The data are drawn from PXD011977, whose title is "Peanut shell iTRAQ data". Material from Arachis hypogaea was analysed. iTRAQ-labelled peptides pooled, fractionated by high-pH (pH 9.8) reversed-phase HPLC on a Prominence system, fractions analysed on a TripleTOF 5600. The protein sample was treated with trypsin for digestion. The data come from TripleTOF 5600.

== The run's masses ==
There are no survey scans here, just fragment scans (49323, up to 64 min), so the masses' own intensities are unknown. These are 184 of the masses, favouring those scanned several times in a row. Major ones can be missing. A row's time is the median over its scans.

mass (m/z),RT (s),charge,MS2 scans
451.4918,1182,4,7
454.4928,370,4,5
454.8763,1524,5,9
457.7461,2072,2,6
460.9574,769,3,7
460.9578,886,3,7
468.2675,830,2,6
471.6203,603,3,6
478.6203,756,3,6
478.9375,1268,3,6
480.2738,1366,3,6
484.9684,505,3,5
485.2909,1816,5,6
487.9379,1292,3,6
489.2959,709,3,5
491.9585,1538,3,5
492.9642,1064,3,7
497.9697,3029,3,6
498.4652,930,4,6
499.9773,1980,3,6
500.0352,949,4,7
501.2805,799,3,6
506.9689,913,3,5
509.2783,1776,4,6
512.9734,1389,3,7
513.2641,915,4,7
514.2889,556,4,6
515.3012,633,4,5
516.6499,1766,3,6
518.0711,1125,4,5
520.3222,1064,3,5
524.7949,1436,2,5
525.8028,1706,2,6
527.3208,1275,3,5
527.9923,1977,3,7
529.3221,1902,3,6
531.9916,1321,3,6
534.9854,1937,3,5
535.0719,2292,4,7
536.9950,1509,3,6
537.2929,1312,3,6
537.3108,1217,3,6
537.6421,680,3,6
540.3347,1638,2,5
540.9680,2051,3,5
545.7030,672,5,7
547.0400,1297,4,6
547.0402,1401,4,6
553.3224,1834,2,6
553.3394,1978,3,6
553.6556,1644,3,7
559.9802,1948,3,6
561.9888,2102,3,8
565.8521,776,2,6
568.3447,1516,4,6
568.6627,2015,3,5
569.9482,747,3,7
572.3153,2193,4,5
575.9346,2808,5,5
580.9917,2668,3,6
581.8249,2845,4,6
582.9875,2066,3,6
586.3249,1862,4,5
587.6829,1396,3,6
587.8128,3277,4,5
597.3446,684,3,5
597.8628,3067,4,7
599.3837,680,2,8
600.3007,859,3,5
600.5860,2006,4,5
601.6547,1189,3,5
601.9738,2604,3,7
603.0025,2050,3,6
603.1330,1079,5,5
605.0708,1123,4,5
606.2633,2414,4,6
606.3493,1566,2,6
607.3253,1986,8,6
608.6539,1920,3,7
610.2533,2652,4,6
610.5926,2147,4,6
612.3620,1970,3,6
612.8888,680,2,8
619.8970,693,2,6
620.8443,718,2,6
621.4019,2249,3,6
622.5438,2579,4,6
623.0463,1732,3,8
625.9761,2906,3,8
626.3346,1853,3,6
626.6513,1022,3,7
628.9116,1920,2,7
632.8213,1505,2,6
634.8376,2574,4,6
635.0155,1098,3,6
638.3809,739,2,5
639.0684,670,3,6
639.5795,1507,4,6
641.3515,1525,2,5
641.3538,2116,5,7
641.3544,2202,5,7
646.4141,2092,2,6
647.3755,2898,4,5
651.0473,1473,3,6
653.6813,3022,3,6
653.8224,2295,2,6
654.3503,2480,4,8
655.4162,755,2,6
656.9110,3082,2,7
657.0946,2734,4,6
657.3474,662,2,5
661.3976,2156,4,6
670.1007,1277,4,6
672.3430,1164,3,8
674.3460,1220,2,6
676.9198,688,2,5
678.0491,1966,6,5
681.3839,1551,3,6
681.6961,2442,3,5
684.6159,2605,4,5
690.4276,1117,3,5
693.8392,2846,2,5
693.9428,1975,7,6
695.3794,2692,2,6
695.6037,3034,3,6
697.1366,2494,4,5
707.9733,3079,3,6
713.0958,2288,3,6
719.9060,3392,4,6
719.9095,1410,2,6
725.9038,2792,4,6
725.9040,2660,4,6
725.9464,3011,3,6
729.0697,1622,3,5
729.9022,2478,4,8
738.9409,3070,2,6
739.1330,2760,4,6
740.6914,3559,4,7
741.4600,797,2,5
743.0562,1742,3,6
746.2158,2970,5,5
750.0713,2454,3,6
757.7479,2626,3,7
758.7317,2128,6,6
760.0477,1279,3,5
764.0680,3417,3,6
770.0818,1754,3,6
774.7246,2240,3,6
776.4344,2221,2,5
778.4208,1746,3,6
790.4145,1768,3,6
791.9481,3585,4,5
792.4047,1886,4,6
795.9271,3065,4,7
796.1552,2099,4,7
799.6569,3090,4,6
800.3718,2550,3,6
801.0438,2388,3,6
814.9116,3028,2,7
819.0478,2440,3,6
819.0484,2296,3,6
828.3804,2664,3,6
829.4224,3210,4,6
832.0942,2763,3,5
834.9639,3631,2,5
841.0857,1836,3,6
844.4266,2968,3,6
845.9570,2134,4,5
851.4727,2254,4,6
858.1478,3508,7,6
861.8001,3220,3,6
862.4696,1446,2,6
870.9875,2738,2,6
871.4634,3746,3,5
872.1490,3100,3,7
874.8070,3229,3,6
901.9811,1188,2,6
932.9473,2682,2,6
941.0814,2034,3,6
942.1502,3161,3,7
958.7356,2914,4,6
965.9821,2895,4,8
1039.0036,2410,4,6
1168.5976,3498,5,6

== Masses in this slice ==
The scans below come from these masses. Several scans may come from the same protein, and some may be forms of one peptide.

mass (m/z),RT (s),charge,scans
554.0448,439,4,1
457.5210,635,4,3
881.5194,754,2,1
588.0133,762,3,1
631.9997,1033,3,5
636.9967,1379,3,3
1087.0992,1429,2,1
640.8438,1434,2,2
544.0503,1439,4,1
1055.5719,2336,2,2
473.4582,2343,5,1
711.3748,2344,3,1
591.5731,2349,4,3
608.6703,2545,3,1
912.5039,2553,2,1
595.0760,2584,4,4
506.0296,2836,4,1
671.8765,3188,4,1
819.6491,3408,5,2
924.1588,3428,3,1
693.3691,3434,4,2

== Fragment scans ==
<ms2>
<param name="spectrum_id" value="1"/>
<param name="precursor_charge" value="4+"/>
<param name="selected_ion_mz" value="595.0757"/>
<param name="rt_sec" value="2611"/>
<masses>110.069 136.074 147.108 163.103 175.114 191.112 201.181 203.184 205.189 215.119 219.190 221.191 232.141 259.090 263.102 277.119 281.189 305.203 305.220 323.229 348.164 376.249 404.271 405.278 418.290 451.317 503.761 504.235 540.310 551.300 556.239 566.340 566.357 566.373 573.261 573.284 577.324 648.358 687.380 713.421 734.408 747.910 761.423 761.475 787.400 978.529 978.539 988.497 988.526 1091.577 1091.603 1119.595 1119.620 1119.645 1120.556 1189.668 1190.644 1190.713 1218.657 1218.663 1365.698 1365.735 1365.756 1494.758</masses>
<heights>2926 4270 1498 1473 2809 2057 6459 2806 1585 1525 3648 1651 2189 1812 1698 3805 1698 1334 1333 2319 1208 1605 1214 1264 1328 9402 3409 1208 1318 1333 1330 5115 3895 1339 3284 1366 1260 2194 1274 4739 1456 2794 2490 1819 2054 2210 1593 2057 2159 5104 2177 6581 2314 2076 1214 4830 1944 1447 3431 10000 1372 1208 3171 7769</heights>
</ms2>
Hits:
1. [iTRAQ8plex]-AEREESLVFEVAFDK[iTRAQ8plex] (99%)
Source protein: a variant or close relative of Tyrosinase copper-binding domain-containing protein (Ahy_A03g011642, A0A445DRB1)
Identified fragments:
- b1, 376.25
- y1, 451.32
- b6^2, 503.76
- b7-H2O^2, 551.30
- y2, 566.34
- y3, 713.42
- b6-H2O, 988.50
- a7, 1091.60
- b7, 1119.60
- b8, 1218.66
- b9, 1365.74
- b10, 1494.76

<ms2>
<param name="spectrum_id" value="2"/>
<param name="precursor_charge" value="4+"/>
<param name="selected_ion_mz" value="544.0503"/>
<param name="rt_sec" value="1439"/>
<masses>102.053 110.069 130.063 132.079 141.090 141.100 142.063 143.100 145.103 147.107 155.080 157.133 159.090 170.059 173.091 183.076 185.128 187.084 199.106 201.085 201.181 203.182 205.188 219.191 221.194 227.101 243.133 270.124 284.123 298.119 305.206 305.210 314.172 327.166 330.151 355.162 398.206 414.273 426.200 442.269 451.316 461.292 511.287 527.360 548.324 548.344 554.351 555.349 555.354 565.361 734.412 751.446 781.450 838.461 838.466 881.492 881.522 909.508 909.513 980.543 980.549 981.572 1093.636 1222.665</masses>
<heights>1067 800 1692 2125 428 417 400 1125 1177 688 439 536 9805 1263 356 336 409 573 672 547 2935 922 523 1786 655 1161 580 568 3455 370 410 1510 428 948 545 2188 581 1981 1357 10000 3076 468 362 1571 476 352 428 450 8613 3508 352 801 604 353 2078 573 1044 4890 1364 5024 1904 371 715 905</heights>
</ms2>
Hits:
1. [iTRAQ8plex]-HIPEGAALEAEWNK[iTRAQ8plex] (99%)
Source protein: transketolase (Ahy_A02g006335, A0A445EA33)
Identified fragments:
- immonium E, 102.05
- immonium H, 110.07
- AL-CO internal, 157.13
- immonium W, 159.09
- EA-CO internal, 173.09
- EA-H2O internal, 183.08
- AL internal, 185.13
- PE-CO internal, 199.11
- EA internal, 201.09
- PE internal, 227.10
- LE internal, 243.13
- PEG internal, 284.12
- tag ion, 305.21
- ALE internal, 314.17
- PEGA internal, 355.16
- a1, 414.27
- PEGAA internal, 426.20
- b1, 442.27
- y1, 451.32
- a2, 527.36
- y2-NH3, 548.34
- b2, 555.35
- y2, 565.36
- y3-NH3, 734.41
- y3, 751.45
- b4, 781.45
- b5, 838.47
- b6, 909.51
- b7, 980.55
- b8, 1093.64
- b9, 1222.67

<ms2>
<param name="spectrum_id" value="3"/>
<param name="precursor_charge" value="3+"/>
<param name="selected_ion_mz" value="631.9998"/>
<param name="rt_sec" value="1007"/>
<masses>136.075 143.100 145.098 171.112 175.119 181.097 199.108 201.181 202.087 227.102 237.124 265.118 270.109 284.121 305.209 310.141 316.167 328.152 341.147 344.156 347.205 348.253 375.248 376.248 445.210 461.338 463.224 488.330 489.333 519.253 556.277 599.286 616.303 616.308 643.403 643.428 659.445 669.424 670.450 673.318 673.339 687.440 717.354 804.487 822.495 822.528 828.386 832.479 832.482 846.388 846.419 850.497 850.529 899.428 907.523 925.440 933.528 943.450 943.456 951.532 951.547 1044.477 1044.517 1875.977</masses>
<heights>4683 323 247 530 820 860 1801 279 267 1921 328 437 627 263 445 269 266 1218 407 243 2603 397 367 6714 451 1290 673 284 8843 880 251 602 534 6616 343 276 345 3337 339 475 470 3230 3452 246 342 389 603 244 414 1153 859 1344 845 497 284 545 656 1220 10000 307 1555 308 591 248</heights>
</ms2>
Hits:
1. [iTRAQ8plex]-ALPTYTPETPGDATR (99%)
Source protein: transketolase (Ahy_A02g006335, A0A445EA33)
Identified fragments:
- immonium Y, 136.08
- PT-CO internal, 171.11
- y1, 175.12
- PT-H2O internal, 181.10
- PT internal, 199.11
- PE internal, 227.10
- TY-CO internal, 237.12
- TY internal, 265.12
- PGD internal, 270.11
- TPE-H2O internal, 310.14
- TPE internal, 328.15
- PGDA internal, 341.15
- y3, 347.21
- a1, 348.25
- b1, 376.25
- y4-NH3, 445.21
- a2, 461.34
- y9-H2O^2, 463.22
- b2, 489.33
- y5, 519.25
- y6-NH3, 599.29
- y6, 616.30
- b4-H2O, 669.42
- b4, 687.44
- y7, 717.35
- y8-H2O, 828.39
- b5-H2O, 832.48
- y8, 846.39
- b5, 850.50
- y9-H2O, 925.44
- b6-H2O, 933.53
- y9, 943.45
- b6, 951.55
- y10, 1044.48

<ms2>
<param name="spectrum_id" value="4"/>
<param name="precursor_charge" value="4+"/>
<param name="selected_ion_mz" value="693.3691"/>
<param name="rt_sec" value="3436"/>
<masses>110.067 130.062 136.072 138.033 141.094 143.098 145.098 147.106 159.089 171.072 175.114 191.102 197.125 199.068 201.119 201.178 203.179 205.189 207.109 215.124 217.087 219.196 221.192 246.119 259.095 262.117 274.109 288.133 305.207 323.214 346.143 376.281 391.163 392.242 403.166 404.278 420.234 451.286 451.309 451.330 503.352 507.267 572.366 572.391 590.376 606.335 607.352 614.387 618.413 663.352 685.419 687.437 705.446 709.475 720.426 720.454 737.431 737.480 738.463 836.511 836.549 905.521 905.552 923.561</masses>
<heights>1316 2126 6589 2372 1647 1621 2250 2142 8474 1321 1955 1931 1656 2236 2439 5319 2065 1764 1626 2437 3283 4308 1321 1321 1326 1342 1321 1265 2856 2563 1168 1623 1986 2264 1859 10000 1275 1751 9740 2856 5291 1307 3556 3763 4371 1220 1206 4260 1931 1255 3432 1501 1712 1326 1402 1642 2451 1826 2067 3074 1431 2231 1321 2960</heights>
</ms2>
Hits:
1. [iTRAQ8plex]-VVSFVSWELFNEQSEAYK[iTRAQ8plex] (90%)
Source protein: transketolase (Ahy_A02g006335, A0A445EA33)
Identified fragments:
- immonium W, 159.09
- a1, 376.28
- b1, 404.28
- y1, 451.31
- b2, 503.35
- b3-H2O, 572.37
- b3, 590.38
- y2, 614.39
- y3, 685.42
- b5, 836.51
- b6-H2O, 905.55
- b6, 923.56

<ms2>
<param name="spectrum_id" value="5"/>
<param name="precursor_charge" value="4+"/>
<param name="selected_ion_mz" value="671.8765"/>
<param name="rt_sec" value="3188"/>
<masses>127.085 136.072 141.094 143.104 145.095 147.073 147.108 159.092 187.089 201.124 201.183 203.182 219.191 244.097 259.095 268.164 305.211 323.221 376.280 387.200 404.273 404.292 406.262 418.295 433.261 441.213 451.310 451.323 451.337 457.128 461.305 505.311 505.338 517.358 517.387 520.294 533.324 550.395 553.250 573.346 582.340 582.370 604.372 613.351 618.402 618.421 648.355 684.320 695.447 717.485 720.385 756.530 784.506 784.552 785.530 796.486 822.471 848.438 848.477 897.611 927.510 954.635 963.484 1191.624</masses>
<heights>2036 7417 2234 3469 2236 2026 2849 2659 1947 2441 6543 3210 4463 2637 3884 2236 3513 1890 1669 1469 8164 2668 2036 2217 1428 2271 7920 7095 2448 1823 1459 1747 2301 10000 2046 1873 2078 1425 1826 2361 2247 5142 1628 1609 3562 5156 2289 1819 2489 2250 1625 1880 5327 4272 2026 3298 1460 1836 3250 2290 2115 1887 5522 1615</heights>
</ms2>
Hits:
1. [iTRAQ8plex]-VLPGLLGGSADLASSN[Deamidated]MTLMK[iTRAQ8plex] (40%)
2. [iTRAQ8plex]-VLPGLLGGSADLASSNMTLMK[iTRAQ8plex] selected as M+1 (35%)
Source protein: transketolase (Ahy_A02g006335, A0A445EA33), if the peptide is right
Identified fragments (first sequence):
- a1, 376.28
- b1, 404.29
- y1, 451.32
- b2, 517.36
- y2, 582.37
- y3, 695.45
- y4, 796.49
- b6, 897.61
- b7, 954.64

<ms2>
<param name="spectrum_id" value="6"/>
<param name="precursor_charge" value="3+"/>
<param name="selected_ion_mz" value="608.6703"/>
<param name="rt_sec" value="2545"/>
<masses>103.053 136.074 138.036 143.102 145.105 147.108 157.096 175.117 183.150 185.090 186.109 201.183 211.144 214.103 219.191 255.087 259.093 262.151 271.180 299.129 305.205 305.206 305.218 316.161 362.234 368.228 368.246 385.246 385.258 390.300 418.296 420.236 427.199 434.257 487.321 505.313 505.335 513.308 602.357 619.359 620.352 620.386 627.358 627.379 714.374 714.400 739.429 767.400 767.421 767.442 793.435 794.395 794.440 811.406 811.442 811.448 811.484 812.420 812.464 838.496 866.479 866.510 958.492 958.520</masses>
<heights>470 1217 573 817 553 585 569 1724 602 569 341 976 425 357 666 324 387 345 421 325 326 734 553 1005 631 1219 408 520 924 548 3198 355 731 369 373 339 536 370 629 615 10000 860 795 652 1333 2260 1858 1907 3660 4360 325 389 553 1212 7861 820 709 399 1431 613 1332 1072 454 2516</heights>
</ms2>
Hits:
1. [iTRAQ8plex]-ISDFVFPSNQPLR (99%)
Source protein: Tyrosinase copper-binding domain-containing protein (Ahy_A03g011642, A0A445DRB1)
Identified fragments:
- PS-CO internal, 157.10
- y1, 175.12
- PL-CO internal, 183.15
- PS internal, 185.09
- PL internal, 211.14
- y2-NH3, 271.18
- y3-NH3, 368.23
- y3, 385.26
- a1, 390.30
- b1, 418.30
- b2-H2O, 487.32
- b2, 505.34
- y4, 513.31
- b3-H2O, 602.36
- b3, 620.35
- y5, 627.36
- y6, 714.40
- a4, 739.43
- b4, 767.42
- y7-H2O, 793.44
- y7, 811.44
- a5, 838.50
- b5, 866.48
- y8, 958.52

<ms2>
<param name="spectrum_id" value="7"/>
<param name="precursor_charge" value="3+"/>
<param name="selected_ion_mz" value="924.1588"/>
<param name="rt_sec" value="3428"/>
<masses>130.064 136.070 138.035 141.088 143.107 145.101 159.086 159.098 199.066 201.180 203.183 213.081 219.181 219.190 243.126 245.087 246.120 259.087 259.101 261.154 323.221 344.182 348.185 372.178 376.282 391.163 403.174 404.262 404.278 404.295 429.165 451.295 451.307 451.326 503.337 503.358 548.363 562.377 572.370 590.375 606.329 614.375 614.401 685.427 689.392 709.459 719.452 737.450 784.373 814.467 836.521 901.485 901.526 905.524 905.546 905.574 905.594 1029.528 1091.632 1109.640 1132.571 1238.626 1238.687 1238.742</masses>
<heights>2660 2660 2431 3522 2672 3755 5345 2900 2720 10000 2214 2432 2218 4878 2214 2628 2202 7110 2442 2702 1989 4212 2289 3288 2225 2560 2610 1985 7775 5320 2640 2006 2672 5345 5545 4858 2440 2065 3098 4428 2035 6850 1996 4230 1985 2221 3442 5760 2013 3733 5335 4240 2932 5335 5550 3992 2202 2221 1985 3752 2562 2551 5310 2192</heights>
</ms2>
Same neutral mass as scan 4, in a different charge state and at about the same time. Recurring here: scan 4's b1, b2, b3, b5, y2 and y3.
Hits:
1. [iTRAQ8plex]-VVSFVSWELFNEQSEAYK[iTRAQ8plex] (99%)
Source protein: transketolase (Ahy_A02g006335, A0A445EA33)
Identified fragments:
- a1, 376.28
- FNE internal, 391.16
- b1, 404.28
- y1, 451.33
- b2, 503.36
- a3, 562.38
- b3-H2O, 572.37
- b3, 590.38
- y2, 614.38
- y3, 685.43
- a4, 709.46
- b4-H2O, 719.45
- b4, 737.45
- y4, 814.47
- b5, 836.52
- y5, 901.49
- b6-H2O, 905.55
- b7-H2O, 1091.63
- b7, 1109.64
- b8, 1238.69

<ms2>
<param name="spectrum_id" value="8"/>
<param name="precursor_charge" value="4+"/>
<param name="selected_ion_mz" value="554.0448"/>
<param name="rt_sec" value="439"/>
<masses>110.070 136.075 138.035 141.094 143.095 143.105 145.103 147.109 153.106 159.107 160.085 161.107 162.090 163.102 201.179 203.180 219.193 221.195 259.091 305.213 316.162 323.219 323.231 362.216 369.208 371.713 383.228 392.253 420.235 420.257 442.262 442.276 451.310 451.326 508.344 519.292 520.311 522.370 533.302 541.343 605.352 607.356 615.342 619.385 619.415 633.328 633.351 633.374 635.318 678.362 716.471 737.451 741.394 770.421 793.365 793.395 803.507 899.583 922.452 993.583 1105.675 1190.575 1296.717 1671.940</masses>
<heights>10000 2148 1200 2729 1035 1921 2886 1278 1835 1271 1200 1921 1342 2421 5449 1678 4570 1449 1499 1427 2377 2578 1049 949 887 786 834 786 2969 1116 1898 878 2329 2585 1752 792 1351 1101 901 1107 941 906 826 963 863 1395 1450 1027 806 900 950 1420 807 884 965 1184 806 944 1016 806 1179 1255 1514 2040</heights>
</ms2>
Hits:
1. [iTRAQ8plex]-DVNHFASDIHHQGK[iTRAQ8plex] (99%)
Source protein: Ubiquinol oxidase (Ahy_A03g010568, A0A445DMQ3)
Identified fragments:
- immonium H, 110.07
- tag ion, 305.21
- b1, 420.24
- y1, 451.31
- y2, 508.34
- a3, 605.35
- b3-H2O, 615.34
- b3, 633.35
- b4, 770.42
- b8, 1190.58
- y9, 1296.72

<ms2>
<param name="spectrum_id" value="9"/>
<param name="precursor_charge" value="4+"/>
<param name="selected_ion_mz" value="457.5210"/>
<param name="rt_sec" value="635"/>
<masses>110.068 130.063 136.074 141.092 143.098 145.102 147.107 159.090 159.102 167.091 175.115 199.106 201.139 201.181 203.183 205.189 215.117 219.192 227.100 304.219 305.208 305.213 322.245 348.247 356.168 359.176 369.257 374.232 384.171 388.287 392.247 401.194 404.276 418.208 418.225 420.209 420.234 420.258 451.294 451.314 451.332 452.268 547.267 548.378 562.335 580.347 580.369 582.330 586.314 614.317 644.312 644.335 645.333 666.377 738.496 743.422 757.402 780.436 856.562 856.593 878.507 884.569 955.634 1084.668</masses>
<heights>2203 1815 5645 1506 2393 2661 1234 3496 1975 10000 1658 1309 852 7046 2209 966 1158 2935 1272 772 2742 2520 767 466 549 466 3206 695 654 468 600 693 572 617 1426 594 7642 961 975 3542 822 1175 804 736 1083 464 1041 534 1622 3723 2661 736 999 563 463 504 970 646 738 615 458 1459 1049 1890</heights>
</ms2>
Hits:
1. [iTRAQ8plex]-K[iTRAQ8plex]FAEYEK[iTRAQ8plex] (98%)
Source protein: transketolase (Ahy_A02g006335, A0A445EA33)
Identified fragments:
- immonium Y, 136.07
- tag ion, 305.21
- b1^2, 369.26
- y1, 451.31
- y2, 580.37
- y3, 743.42
- a2, 856.59
- b2, 884.57
- b3, 955.63
- b4, 1084.67

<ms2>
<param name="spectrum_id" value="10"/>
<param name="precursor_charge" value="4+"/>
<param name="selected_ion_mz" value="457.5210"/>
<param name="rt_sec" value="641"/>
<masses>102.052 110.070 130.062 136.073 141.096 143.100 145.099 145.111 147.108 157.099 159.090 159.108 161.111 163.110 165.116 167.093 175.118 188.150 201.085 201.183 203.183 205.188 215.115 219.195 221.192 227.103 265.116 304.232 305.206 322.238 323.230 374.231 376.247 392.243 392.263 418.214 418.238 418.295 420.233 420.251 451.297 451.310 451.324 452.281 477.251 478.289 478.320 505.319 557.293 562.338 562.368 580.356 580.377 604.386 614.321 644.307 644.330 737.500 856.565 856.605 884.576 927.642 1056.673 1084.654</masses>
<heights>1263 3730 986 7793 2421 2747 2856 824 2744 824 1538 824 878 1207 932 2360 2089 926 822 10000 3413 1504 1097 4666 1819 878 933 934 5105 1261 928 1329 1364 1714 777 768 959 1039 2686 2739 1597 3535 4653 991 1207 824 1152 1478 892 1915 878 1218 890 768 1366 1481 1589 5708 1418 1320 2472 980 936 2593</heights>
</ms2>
Same precursor as scan 9 and at about the same time. Shared peaks include that scan's b2, b4, y1 and y2.
Hits:
1. [iTRAQ8plex]-K[iTRAQ8plex]FAEYEK[iTRAQ8plex] (99%)
Source protein: transketolase (Ahy_A02g006335, A0A445EA33)
Identified fragments:
- immonium Y, 136.07
- y1, 451.32
- b3^2, 478.32
- y2-H2O, 562.34
- y2, 580.36
- b1, 737.50
- a2, 856.57
- b2, 884.58
- a3, 927.64
- b4, 1084.65

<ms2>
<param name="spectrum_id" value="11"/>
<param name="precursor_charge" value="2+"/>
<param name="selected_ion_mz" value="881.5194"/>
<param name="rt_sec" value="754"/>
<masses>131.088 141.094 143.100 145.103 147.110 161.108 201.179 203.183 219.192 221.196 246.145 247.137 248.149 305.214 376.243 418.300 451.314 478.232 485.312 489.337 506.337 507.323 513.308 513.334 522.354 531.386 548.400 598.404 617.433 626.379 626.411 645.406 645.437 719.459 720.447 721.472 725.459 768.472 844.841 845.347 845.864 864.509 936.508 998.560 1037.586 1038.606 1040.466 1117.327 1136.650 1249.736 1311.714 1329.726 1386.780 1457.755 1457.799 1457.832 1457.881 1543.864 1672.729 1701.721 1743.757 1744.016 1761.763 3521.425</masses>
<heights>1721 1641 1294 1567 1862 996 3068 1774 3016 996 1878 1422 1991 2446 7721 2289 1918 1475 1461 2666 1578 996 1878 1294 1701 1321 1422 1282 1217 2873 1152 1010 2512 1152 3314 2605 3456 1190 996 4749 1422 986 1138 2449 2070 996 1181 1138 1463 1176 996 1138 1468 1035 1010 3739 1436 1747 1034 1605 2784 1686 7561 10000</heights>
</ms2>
Hits:
1. [iTRAQ8plex]-AHLVTGDELAK[iTRAQ8plex] (99%)
Source protein: Tyrosinase copper-binding domain-containing protein (Ahy_A03g011642, A0A445DRB1)
Identified fragments:
- tag ion, 305.21
- b1, 376.24
- y1, 451.31
- a2, 485.31
- b2, 513.31
- y2, 522.35
- a3, 598.40
- b4, 725.46
- b7, 998.56
- y7, 1037.59
- y8, 1136.65
- y9, 1249.74
- b10, 1311.71
- y10, 1386.78

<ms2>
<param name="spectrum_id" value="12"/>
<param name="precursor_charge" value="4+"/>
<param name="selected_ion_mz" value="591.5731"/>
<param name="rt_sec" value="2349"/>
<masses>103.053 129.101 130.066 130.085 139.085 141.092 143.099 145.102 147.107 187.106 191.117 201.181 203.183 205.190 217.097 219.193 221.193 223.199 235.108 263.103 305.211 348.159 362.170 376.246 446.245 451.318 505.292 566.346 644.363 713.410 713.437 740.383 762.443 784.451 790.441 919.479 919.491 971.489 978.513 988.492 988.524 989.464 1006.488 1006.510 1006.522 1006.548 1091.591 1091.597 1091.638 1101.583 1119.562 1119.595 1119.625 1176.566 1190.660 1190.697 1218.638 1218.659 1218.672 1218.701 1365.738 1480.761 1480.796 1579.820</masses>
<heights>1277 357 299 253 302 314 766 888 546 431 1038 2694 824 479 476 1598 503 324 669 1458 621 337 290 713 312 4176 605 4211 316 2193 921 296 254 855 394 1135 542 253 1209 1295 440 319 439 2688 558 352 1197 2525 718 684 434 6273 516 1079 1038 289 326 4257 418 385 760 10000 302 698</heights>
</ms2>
Hits:
1. [iTRAQ8plex]-AEREESLVFDVAFDK[iTRAQ8plex] (99%)
Source protein: Tyrosinase copper-binding domain-containing protein (Ahy_A03g011642, A0A445DRB1)
Identified fragments:
- FD-CO internal, 235.11
- FD internal, 263.10
- tag ion, 305.21
- VFD internal, 362.17
- b1, 376.25
- y1, 451.32
- b2, 505.29
- y2, 566.35
- b3-NH3, 644.36
- y3, 713.41
- a4, 762.44
- y4, 784.45
- b4, 790.44
- b5, 919.48
- a6, 978.51
- b6-H2O, 988.49
- b6, 1006.51
- a7, 1091.60
- b7-H2O, 1101.58
- b7, 1119.60
- b8, 1218.66
- b9, 1365.74
- b10, 1480.76
- b11, 1579.82

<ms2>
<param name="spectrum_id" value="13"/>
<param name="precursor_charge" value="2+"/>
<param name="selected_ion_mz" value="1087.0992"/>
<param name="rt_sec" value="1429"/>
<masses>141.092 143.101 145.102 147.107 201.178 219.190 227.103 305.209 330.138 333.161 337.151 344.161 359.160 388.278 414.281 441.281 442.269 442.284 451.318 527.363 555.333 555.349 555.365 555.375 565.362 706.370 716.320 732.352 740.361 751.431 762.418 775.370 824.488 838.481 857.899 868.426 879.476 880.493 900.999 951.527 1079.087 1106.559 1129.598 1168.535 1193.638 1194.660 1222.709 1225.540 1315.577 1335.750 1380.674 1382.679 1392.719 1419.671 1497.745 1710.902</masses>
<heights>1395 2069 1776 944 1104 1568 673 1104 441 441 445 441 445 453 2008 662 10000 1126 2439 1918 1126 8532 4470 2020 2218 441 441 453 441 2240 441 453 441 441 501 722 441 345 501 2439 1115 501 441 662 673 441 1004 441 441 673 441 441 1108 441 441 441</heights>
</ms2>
The same neutral mass as scan 2, in a different charge state and at about the same time. Shared peaks include that scan's b1, b2, b5, y1, y2 and y3.
Hits:
1. [iTRAQ8plex]-HIPEGAALEAEWNK[iTRAQ8plex] (99%)
Source protein: transketolase (Ahy_A02g006335, A0A445EA33)
Identified fragments:
- PE internal, 227.10
- tag ion, 305.21
- a1, 414.28
- b1, 442.27
- y1, 451.32
- a2, 527.36
- b2, 555.35
- y2, 565.36
- y3, 751.43
- b5, 838.48
- y4, 880.49
- y5, 951.53
- y7, 1193.64
- y10, 1392.72

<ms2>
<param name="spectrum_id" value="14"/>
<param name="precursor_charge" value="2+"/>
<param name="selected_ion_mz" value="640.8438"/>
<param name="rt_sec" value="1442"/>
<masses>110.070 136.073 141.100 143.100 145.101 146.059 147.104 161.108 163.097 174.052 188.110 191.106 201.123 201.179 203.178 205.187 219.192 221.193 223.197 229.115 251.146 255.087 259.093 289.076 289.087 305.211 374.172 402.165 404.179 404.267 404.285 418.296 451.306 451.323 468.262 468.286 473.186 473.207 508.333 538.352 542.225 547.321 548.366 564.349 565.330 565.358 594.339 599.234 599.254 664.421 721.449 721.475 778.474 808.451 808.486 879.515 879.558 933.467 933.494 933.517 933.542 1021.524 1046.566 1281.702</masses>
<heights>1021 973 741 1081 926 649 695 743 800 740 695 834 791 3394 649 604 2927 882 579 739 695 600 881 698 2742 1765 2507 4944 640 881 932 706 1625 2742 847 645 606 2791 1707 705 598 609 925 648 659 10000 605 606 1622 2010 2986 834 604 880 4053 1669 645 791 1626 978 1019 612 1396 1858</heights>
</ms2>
Hits:
1. [Acetyl]-MDLASGVGGK[iTRAQ8plex] (99%)
Source protein: Methyltransferase (Ahy_A03g013859, A0A445DWC1)
Identified fragments:
- DL-CO internal, 201.12
- DL internal, 229.12
- b2, 289.09
- tag ion, 305.21
- a3, 374.17
- b3, 402.17
- y1, 451.32
- b4, 473.21
- y2, 508.33
- b5-H2O, 542.23
- y3, 565.36
- b6-H2O, 599.25
- y4, 664.42
- y5, 721.45
- y6, 808.49
- y7, 879.52

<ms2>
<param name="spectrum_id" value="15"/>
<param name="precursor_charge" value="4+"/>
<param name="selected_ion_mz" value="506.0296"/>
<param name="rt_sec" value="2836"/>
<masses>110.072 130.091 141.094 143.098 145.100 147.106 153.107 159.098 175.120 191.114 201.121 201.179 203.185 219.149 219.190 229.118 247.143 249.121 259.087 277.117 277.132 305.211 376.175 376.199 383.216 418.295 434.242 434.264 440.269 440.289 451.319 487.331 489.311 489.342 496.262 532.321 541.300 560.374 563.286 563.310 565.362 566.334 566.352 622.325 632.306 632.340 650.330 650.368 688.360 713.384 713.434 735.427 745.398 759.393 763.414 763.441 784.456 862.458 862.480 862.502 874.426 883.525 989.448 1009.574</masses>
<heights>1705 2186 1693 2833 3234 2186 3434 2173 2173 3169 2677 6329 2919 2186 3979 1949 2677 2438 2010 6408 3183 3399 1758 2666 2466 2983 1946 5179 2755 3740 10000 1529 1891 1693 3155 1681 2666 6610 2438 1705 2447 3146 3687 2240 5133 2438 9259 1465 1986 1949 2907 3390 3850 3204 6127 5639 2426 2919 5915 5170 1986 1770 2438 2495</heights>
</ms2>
Relative to scan 1, the neutral mass is about 356.18 Da lighter. Shared peaks include that scan's y1 and y2. Moved by the same mass: scan 1's b7 to 763.41 (b4 here), b8 to 862.48 (b5 here).
Hits:
1. [iTRAQ8plex]-EESLVFEVAFDK[iTRAQ8plex] (99%)
Source protein: a variant or close relative of Tyrosinase copper-binding domain-containing protein (Ahy_A03g011642, A0A445DRB1)
Identified fragments:
- tag ion, 305.21
- y1, 451.32
- y2, 566.35
- a3, 622.33
- b3, 650.33
- b4-H2O, 745.40
- b4, 763.41
- y4, 784.46
- b5, 862.48
- y5, 883.53

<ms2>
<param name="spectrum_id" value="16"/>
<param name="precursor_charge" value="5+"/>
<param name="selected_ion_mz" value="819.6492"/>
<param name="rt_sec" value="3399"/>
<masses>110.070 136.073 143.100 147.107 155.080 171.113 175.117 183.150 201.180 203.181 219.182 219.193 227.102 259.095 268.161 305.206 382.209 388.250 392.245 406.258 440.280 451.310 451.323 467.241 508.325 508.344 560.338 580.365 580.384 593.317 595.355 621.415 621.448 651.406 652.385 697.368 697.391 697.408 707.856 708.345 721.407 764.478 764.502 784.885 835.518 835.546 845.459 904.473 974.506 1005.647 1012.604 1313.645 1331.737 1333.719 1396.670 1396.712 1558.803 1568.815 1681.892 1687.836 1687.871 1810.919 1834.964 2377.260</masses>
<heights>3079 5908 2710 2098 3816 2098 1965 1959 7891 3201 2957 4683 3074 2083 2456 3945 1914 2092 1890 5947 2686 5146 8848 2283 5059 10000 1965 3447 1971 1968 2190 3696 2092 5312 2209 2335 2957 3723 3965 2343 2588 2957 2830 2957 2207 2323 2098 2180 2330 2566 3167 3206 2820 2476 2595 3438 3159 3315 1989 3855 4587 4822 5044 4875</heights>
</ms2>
Hits:
1. [iTRAQ8plex]-TPGHPENFETPGIEVTTGPLGQGIANAVGLALAEK[iTRAQ8plex] (90%)
Source protein: transketolase (Ahy_A02g006335, A0A445EA33)
Identified fragments:
- immonium H, 110.07
- b1, 406.26
- y1, 451.32
- b3, 560.34
- y2, 580.37
- y3, 651.41
- b4, 697.39
- b10^2, 707.86
- y4, 764.48
- b12^2, 784.89
- y5, 835.52
- b9, 1313.65
- y25-H2O^2, 1331.74
- b10-H2O, 1396.67
- b14, 1810.92

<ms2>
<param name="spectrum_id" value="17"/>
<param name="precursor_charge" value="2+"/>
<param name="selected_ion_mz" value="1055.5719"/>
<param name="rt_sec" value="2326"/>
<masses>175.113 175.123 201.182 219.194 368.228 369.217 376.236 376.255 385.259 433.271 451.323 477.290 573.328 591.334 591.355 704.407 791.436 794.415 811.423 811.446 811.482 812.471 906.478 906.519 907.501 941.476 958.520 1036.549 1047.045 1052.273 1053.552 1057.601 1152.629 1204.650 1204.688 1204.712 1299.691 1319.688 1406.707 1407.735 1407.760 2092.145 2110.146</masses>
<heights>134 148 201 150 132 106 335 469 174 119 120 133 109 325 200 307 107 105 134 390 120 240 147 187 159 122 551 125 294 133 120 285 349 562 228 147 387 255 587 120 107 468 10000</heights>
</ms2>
Relative to scan 6, this peptide measures about 286.14 Da heavier. The peaks in common include scan 6's y3, y7 and y8. Moved by the same mass: scan 6's b3 to 906.48 (b6 here), b4 to 1053.55 (b7 here), b5 to 1152.63 (b8 here).
Hits:
1. [iTRAQ8plex]-ATNISDFVFPSNQPLR (99%)
Source protein: Tyrosinase copper-binding domain-containing protein (Ahy_A03g011642, A0A445DRB1)
Identified fragments:
- y3-NH3, 368.23
- b1, 376.26
- y3, 385.26
- b2, 477.29
- b3-H2O, 573.33
- b3, 591.33
- y7-NH3, 794.42
- y7, 811.45
- b6, 906.48
- y8-NH3, 941.48
- y8, 958.52
- prec-NH3^2, 1047.05
- b7, 1053.55
- b8, 1152.63
- y10, 1204.65
- b9, 1299.69
- y11, 1319.69
- y12, 1406.71

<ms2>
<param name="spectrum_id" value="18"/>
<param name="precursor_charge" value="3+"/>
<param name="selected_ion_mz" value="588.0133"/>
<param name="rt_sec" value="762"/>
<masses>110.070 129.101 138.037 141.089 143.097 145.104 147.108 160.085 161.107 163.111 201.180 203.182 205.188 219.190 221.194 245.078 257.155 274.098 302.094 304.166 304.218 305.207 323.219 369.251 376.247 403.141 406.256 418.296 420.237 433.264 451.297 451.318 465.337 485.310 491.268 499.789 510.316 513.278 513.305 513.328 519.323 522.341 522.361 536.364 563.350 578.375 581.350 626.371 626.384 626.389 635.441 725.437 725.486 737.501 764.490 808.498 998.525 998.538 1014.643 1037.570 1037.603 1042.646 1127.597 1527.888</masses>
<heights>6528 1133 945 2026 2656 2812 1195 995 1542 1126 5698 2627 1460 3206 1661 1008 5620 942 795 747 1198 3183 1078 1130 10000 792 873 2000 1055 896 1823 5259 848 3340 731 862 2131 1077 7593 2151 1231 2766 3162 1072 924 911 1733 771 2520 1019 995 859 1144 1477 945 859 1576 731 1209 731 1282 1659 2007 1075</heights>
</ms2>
The same neutral mass as scan 11, in a different charge state and at about the same time. The peaks in common include scan 11's b1, b2, b7, y1, y2 and y7.
Hits:
1. [iTRAQ8plex]-AHLVTGDELAK[iTRAQ8plex] (99%)
Source protein: Tyrosinase copper-binding domain-containing protein (Ahy_A03g011642, A0A445DRB1)
Identified fragments:
- immonium H, 110.07
- DE internal, 245.08
- b2^2, 257.16
- b1, 376.25
- TGDE internal, 403.14
- b6-H2O^2, 433.26
- y1, 451.32
- a2, 485.31
- b7^2, 499.79
- b2, 513.31
- y2, 522.36
- b3, 626.39
- y3, 635.44
- y4, 764.49
- b5-H2O, 808.50
- b7, 998.54
- y7, 1037.57
- b8, 1127.60

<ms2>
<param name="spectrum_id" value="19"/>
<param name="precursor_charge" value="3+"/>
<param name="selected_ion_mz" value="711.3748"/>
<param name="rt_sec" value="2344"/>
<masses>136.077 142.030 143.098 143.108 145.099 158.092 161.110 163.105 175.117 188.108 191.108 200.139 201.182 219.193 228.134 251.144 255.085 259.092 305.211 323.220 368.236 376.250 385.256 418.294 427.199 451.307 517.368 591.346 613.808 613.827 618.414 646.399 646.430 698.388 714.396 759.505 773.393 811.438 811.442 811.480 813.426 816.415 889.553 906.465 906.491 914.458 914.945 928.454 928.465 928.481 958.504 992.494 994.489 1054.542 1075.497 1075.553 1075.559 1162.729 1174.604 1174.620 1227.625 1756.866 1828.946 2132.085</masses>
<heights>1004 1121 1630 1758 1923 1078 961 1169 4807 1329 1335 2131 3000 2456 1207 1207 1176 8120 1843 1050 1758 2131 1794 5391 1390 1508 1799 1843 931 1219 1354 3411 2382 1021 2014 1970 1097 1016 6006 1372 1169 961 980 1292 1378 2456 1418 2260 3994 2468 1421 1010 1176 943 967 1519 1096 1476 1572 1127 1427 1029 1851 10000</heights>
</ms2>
Against scan 17, the neutral mass is about 21.97 Da heavier. Shared peaks include that scan's b1, b3, y3, y7 and y8. Moved by the same mass: that scan's b6 to 928.47, b8 to 1174.60.
Hits:
1. [iTRAQ8plex]-ATNISDFVFPSNQPLR plus a sodium ion in place of a proton (+21.982 Da), site not determined (90%)
Source protein: Tyrosinase copper-binding domain-containing protein (Ahy_A03g011642, A0A445DRB1)
Identified fragments:
- y1-NH3, 158.09
- y1, 175.12
- tag ion, 305.21
- b1, 376.25
- y3, 385.26
- b3, 591.35
- y6, 714.40
- y7, 811.44
- b6, 928.47
- y8, 958.50
- b8, 1174.60
- y15, 1756.87

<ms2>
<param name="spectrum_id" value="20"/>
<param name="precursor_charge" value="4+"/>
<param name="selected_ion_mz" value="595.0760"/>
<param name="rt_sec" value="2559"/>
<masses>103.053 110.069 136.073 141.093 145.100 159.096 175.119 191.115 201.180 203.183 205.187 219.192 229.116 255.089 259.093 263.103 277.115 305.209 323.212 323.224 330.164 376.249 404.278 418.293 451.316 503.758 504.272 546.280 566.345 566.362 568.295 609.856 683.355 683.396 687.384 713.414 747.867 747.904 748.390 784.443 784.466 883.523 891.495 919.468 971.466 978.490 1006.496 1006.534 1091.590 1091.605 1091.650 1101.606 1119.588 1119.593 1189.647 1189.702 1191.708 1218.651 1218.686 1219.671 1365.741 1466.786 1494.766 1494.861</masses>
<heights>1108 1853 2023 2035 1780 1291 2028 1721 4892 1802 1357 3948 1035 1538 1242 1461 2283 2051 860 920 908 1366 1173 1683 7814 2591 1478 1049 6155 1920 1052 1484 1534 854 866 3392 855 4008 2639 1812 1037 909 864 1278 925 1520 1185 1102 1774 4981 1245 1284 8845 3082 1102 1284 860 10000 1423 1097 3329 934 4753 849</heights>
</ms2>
The same precursor as scan 1. The peaks in common include scan 1's b6^2, b7, b8, b9, b10, y1, y2 and y3.
Hits:
1. [iTRAQ8plex]-AEREESLVFEVAFDK[iTRAQ8plex] (99%)
Source protein: a variant or close relative of Tyrosinase copper-binding domain-containing protein (Ahy_A03g011642, A0A445DRB1)
Identified fragments:
- tag ion, 305.21
- ESL internal, 330.16
- b1, 376.25
- y1, 451.32
- b6^2, 503.76
- y2, 566.35
- y3, 713.41
- b10^2, 747.90
- y4, 784.44
- y5, 883.52
- b5, 919.47
- b6, 1006.50
- a7, 1091.59
- b7-H2O, 1101.61
- b7, 1119.59
- b8, 1218.65
- b9, 1365.74
- b10, 1494.77

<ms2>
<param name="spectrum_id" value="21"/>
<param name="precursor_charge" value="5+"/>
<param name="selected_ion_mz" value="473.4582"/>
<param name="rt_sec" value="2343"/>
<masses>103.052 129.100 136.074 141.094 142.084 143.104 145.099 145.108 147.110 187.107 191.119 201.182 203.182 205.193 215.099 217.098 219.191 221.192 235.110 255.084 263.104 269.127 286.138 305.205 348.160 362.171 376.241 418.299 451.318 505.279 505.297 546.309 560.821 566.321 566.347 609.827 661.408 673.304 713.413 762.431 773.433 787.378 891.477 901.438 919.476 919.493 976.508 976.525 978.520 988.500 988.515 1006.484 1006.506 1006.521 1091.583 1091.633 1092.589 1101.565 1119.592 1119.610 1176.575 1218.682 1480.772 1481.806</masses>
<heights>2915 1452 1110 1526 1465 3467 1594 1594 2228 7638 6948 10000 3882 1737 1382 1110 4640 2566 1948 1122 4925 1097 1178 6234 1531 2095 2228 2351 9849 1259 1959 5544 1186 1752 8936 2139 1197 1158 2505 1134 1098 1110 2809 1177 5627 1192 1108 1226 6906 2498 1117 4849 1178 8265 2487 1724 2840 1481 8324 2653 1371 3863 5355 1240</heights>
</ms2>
The same neutral mass as scan 12, in a different charge state and at about the same time. The peaks in common include scan 12's b5, b6, b7, b8, b10, y1, y2 and y3.
Hits:
1. [iTRAQ8plex]-AEREESLVFDVAFDK[iTRAQ8plex] (99%)
Source protein: Tyrosinase copper-binding domain-containing protein (Ahy_A03g011642, A0A445DRB1)
Identified fragments:
- DVA internal, 286.14
- VFD internal, 362.17
- y1, 451.32
- b2, 505.30
- y2, 566.35
- b8^2, 609.83
- y3, 713.41
- a5, 891.48
- b5, 919.48
- a6, 978.52
- b6-H2O, 988.50
- b6, 1006.51
- b7-H2O, 1101.57
- b7, 1119.59
- b8, 1218.68
- b10, 1480.77

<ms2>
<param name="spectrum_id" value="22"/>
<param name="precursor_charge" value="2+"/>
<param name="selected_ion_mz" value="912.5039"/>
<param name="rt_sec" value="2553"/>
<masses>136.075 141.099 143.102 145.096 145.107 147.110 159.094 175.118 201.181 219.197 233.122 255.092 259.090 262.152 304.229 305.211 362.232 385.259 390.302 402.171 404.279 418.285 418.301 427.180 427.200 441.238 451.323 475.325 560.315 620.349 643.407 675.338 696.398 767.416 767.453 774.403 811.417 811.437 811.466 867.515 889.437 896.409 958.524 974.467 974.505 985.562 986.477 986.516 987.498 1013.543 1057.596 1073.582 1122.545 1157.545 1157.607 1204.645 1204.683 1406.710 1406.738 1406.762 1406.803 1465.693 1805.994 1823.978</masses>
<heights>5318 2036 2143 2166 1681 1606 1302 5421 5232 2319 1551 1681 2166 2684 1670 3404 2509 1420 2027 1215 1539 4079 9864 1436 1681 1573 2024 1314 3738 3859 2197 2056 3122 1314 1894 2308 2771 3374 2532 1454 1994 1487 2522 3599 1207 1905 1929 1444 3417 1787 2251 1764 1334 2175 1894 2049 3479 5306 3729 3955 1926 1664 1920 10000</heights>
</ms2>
The same neutral mass as scan 6, at another charge and at about the same time. Recurring here: scan 6's b1, b3, b4, y1, y3, y7 and y8.
Hits:
1. [iTRAQ8plex]-ISDFVFPSNQPLR (99%)
Source protein: Tyrosinase copper-binding domain-containing protein (Ahy_A03g011642, A0A445DRB1)
Identified fragments:
- y1, 175.12
- tag ion, 305.21
- y3, 385.26
- a1, 390.30
- b1, 418.30
- b3, 620.35
- b4, 767.42
- y7, 811.44
- y8, 958.52
- a6, 985.56
- b6, 1013.54
- y9, 1057.60
- y10, 1204.65
- y12, 1406.71

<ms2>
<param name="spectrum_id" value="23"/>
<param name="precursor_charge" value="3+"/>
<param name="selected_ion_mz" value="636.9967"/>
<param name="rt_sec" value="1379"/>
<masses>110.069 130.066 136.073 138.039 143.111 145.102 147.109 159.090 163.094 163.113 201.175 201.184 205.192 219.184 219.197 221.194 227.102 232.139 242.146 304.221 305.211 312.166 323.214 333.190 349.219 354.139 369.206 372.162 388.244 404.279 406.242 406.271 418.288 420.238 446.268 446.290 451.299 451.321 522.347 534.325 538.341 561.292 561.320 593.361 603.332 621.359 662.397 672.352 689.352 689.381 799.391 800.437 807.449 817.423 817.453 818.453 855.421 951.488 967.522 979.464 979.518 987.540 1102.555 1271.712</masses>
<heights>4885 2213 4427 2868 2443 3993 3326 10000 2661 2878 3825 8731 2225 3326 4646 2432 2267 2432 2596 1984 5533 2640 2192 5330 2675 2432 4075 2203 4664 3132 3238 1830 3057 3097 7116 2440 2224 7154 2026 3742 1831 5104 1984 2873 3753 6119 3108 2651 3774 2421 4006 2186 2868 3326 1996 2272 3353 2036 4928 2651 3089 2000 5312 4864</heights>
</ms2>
Hits:
1. [iTRAQ8plex]-TQSWN[Deamidated]GIQQDITGR (98%)
Source protein: GH10 domain-containing protein (Ahy_B06g085868, A0A444YVW6)
Identified fragments:
- immonium W, 159.09
- y2, 232.14
- y3, 333.19
- y4, 446.27
- b2, 534.33
- y5, 561.29
- a3, 593.36
- b3-H2O, 603.33
- b3, 621.36
- y6, 689.35
- y7-H2O, 799.39
- y7, 817.42
- a6, 951.49
- b6, 979.46
- y9, 987.54
- y10, 1102.56

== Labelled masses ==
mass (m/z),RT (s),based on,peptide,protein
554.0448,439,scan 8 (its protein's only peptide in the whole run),[iTRAQ8plex]-DVNHFASDIHHQGK[iTRAQ8plex],Ubiquinol oxidase (A0A445DMQ3) (rests on one peptide)
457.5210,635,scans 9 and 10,[iTRAQ8plex]-K[iTRAQ8plex]FAEYEK[iTRAQ8plex],transketolase (A0A445EA33)
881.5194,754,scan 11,[iTRAQ8plex]-AHLVTGDELAK[iTRAQ8plex],Tyrosinase copper-binding domain-containing protein (A0A445DRB1)
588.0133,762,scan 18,[iTRAQ8plex]-AHLVTGDELAK[iTRAQ8plex],Tyrosinase copper-binding domain-containing protein (A0A445DRB1)
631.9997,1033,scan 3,[iTRAQ8plex]-ALPTYTPETPGDATR,transketolase (A0A445EA33)
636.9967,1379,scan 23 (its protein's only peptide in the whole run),[iTRAQ8plex]-TQSWN[Deamidated]GIQQDITGR,GH10 domain-containing protein (A0A444YVW6) (rests on one peptide)
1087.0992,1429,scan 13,[iTRAQ8plex]-HIPEGAALEAEWNK[iTRAQ8plex],transketolase (A0A445EA33)
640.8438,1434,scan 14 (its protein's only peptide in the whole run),[Acetyl]-MDLASGVGGK[iTRAQ8plex],Methyltransferase (A0A445DWC1) (rests on one peptide)
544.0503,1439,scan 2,[iTRAQ8plex]-HIPEGAALEAEWNK[iTRAQ8plex],transketolase (A0A445EA33)
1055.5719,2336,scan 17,[iTRAQ8plex]-ATNISDFVFPSNQPLR,Tyrosinase copper-binding domain-containing protein (A0A445DRB1)
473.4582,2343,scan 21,[iTRAQ8plex]-AEREESLVFDVAFDK[iTRAQ8plex],Tyrosinase copper-binding domain-containing protein (A0A445DRB1)
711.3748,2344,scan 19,"[iTRAQ8plex]-ATNISDFVFPSNQPLR plus a sodium ion in place of a proton (+21.982 Da), site not determined",Tyrosinase copper-binding domain-containing protein (A0A445DRB1)
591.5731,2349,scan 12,[iTRAQ8plex]-AEREESLVFDVAFDK[iTRAQ8plex],Tyrosinase copper-binding domain-containing protein (A0A445DRB1)
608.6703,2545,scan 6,[iTRAQ8plex]-ISDFVFPSNQPLR,Tyrosinase copper-binding domain-containing protein (A0A445DRB1)
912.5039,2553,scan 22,[iTRAQ8plex]-ISDFVFPSNQPLR,Tyrosinase copper-binding domain-containing protein (A0A445DRB1)
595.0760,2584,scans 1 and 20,[iTRAQ8plex]-AEREESLVFEVAFDK[iTRAQ8plex],a variant or close relative of Tyrosinase copper-binding domain-containing protein (A0A445DRB1)
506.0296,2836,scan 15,[iTRAQ8plex]-EESLVFEVAFDK[iTRAQ8plex],a variant or close relative of Tyrosinase copper-binding domain-containing protein (A0A445DRB1)
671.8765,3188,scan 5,[iTRAQ8plex]-VLPGLLGGSADLASSN[Deamidated]MTLMK[iTRAQ8plex] (only a guess),"transketolase (A0A445EA33), if the peptide is right"
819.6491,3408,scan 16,[iTRAQ8plex]-TPGHPENFETPGIEVTTGPLGQGIANAVGLALAEK[iTRAQ8plex],transketolase (A0A445EA33)
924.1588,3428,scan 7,[iTRAQ8plex]-VVSFVSWELFNEQSEAYK[iTRAQ8plex],transketolase (A0A445EA33)
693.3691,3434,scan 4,[iTRAQ8plex]-VVSFVSWELFNEQSEAYK[iTRAQ8plex],transketolase (A0A445EA33)

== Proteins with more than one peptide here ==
- Scans 1, 6, 11, 12, 15, 17, 18, 19, 20, 21 and 22: 6 peptides of Tyrosinase copper-binding domain-containing protein (Ahy_A03g011642, A0A445DRB1) or of its close relatives.
- Scans 2, 3, 4, 7, 9, 10, 13 and 16: 5 peptides of transketolase (Ahy_A02g006335, A0A445EA33). These scans cover residues 172-206, 373-393, 417-431 and 655-672 of its 738 residues. Scan 5 may belong here too.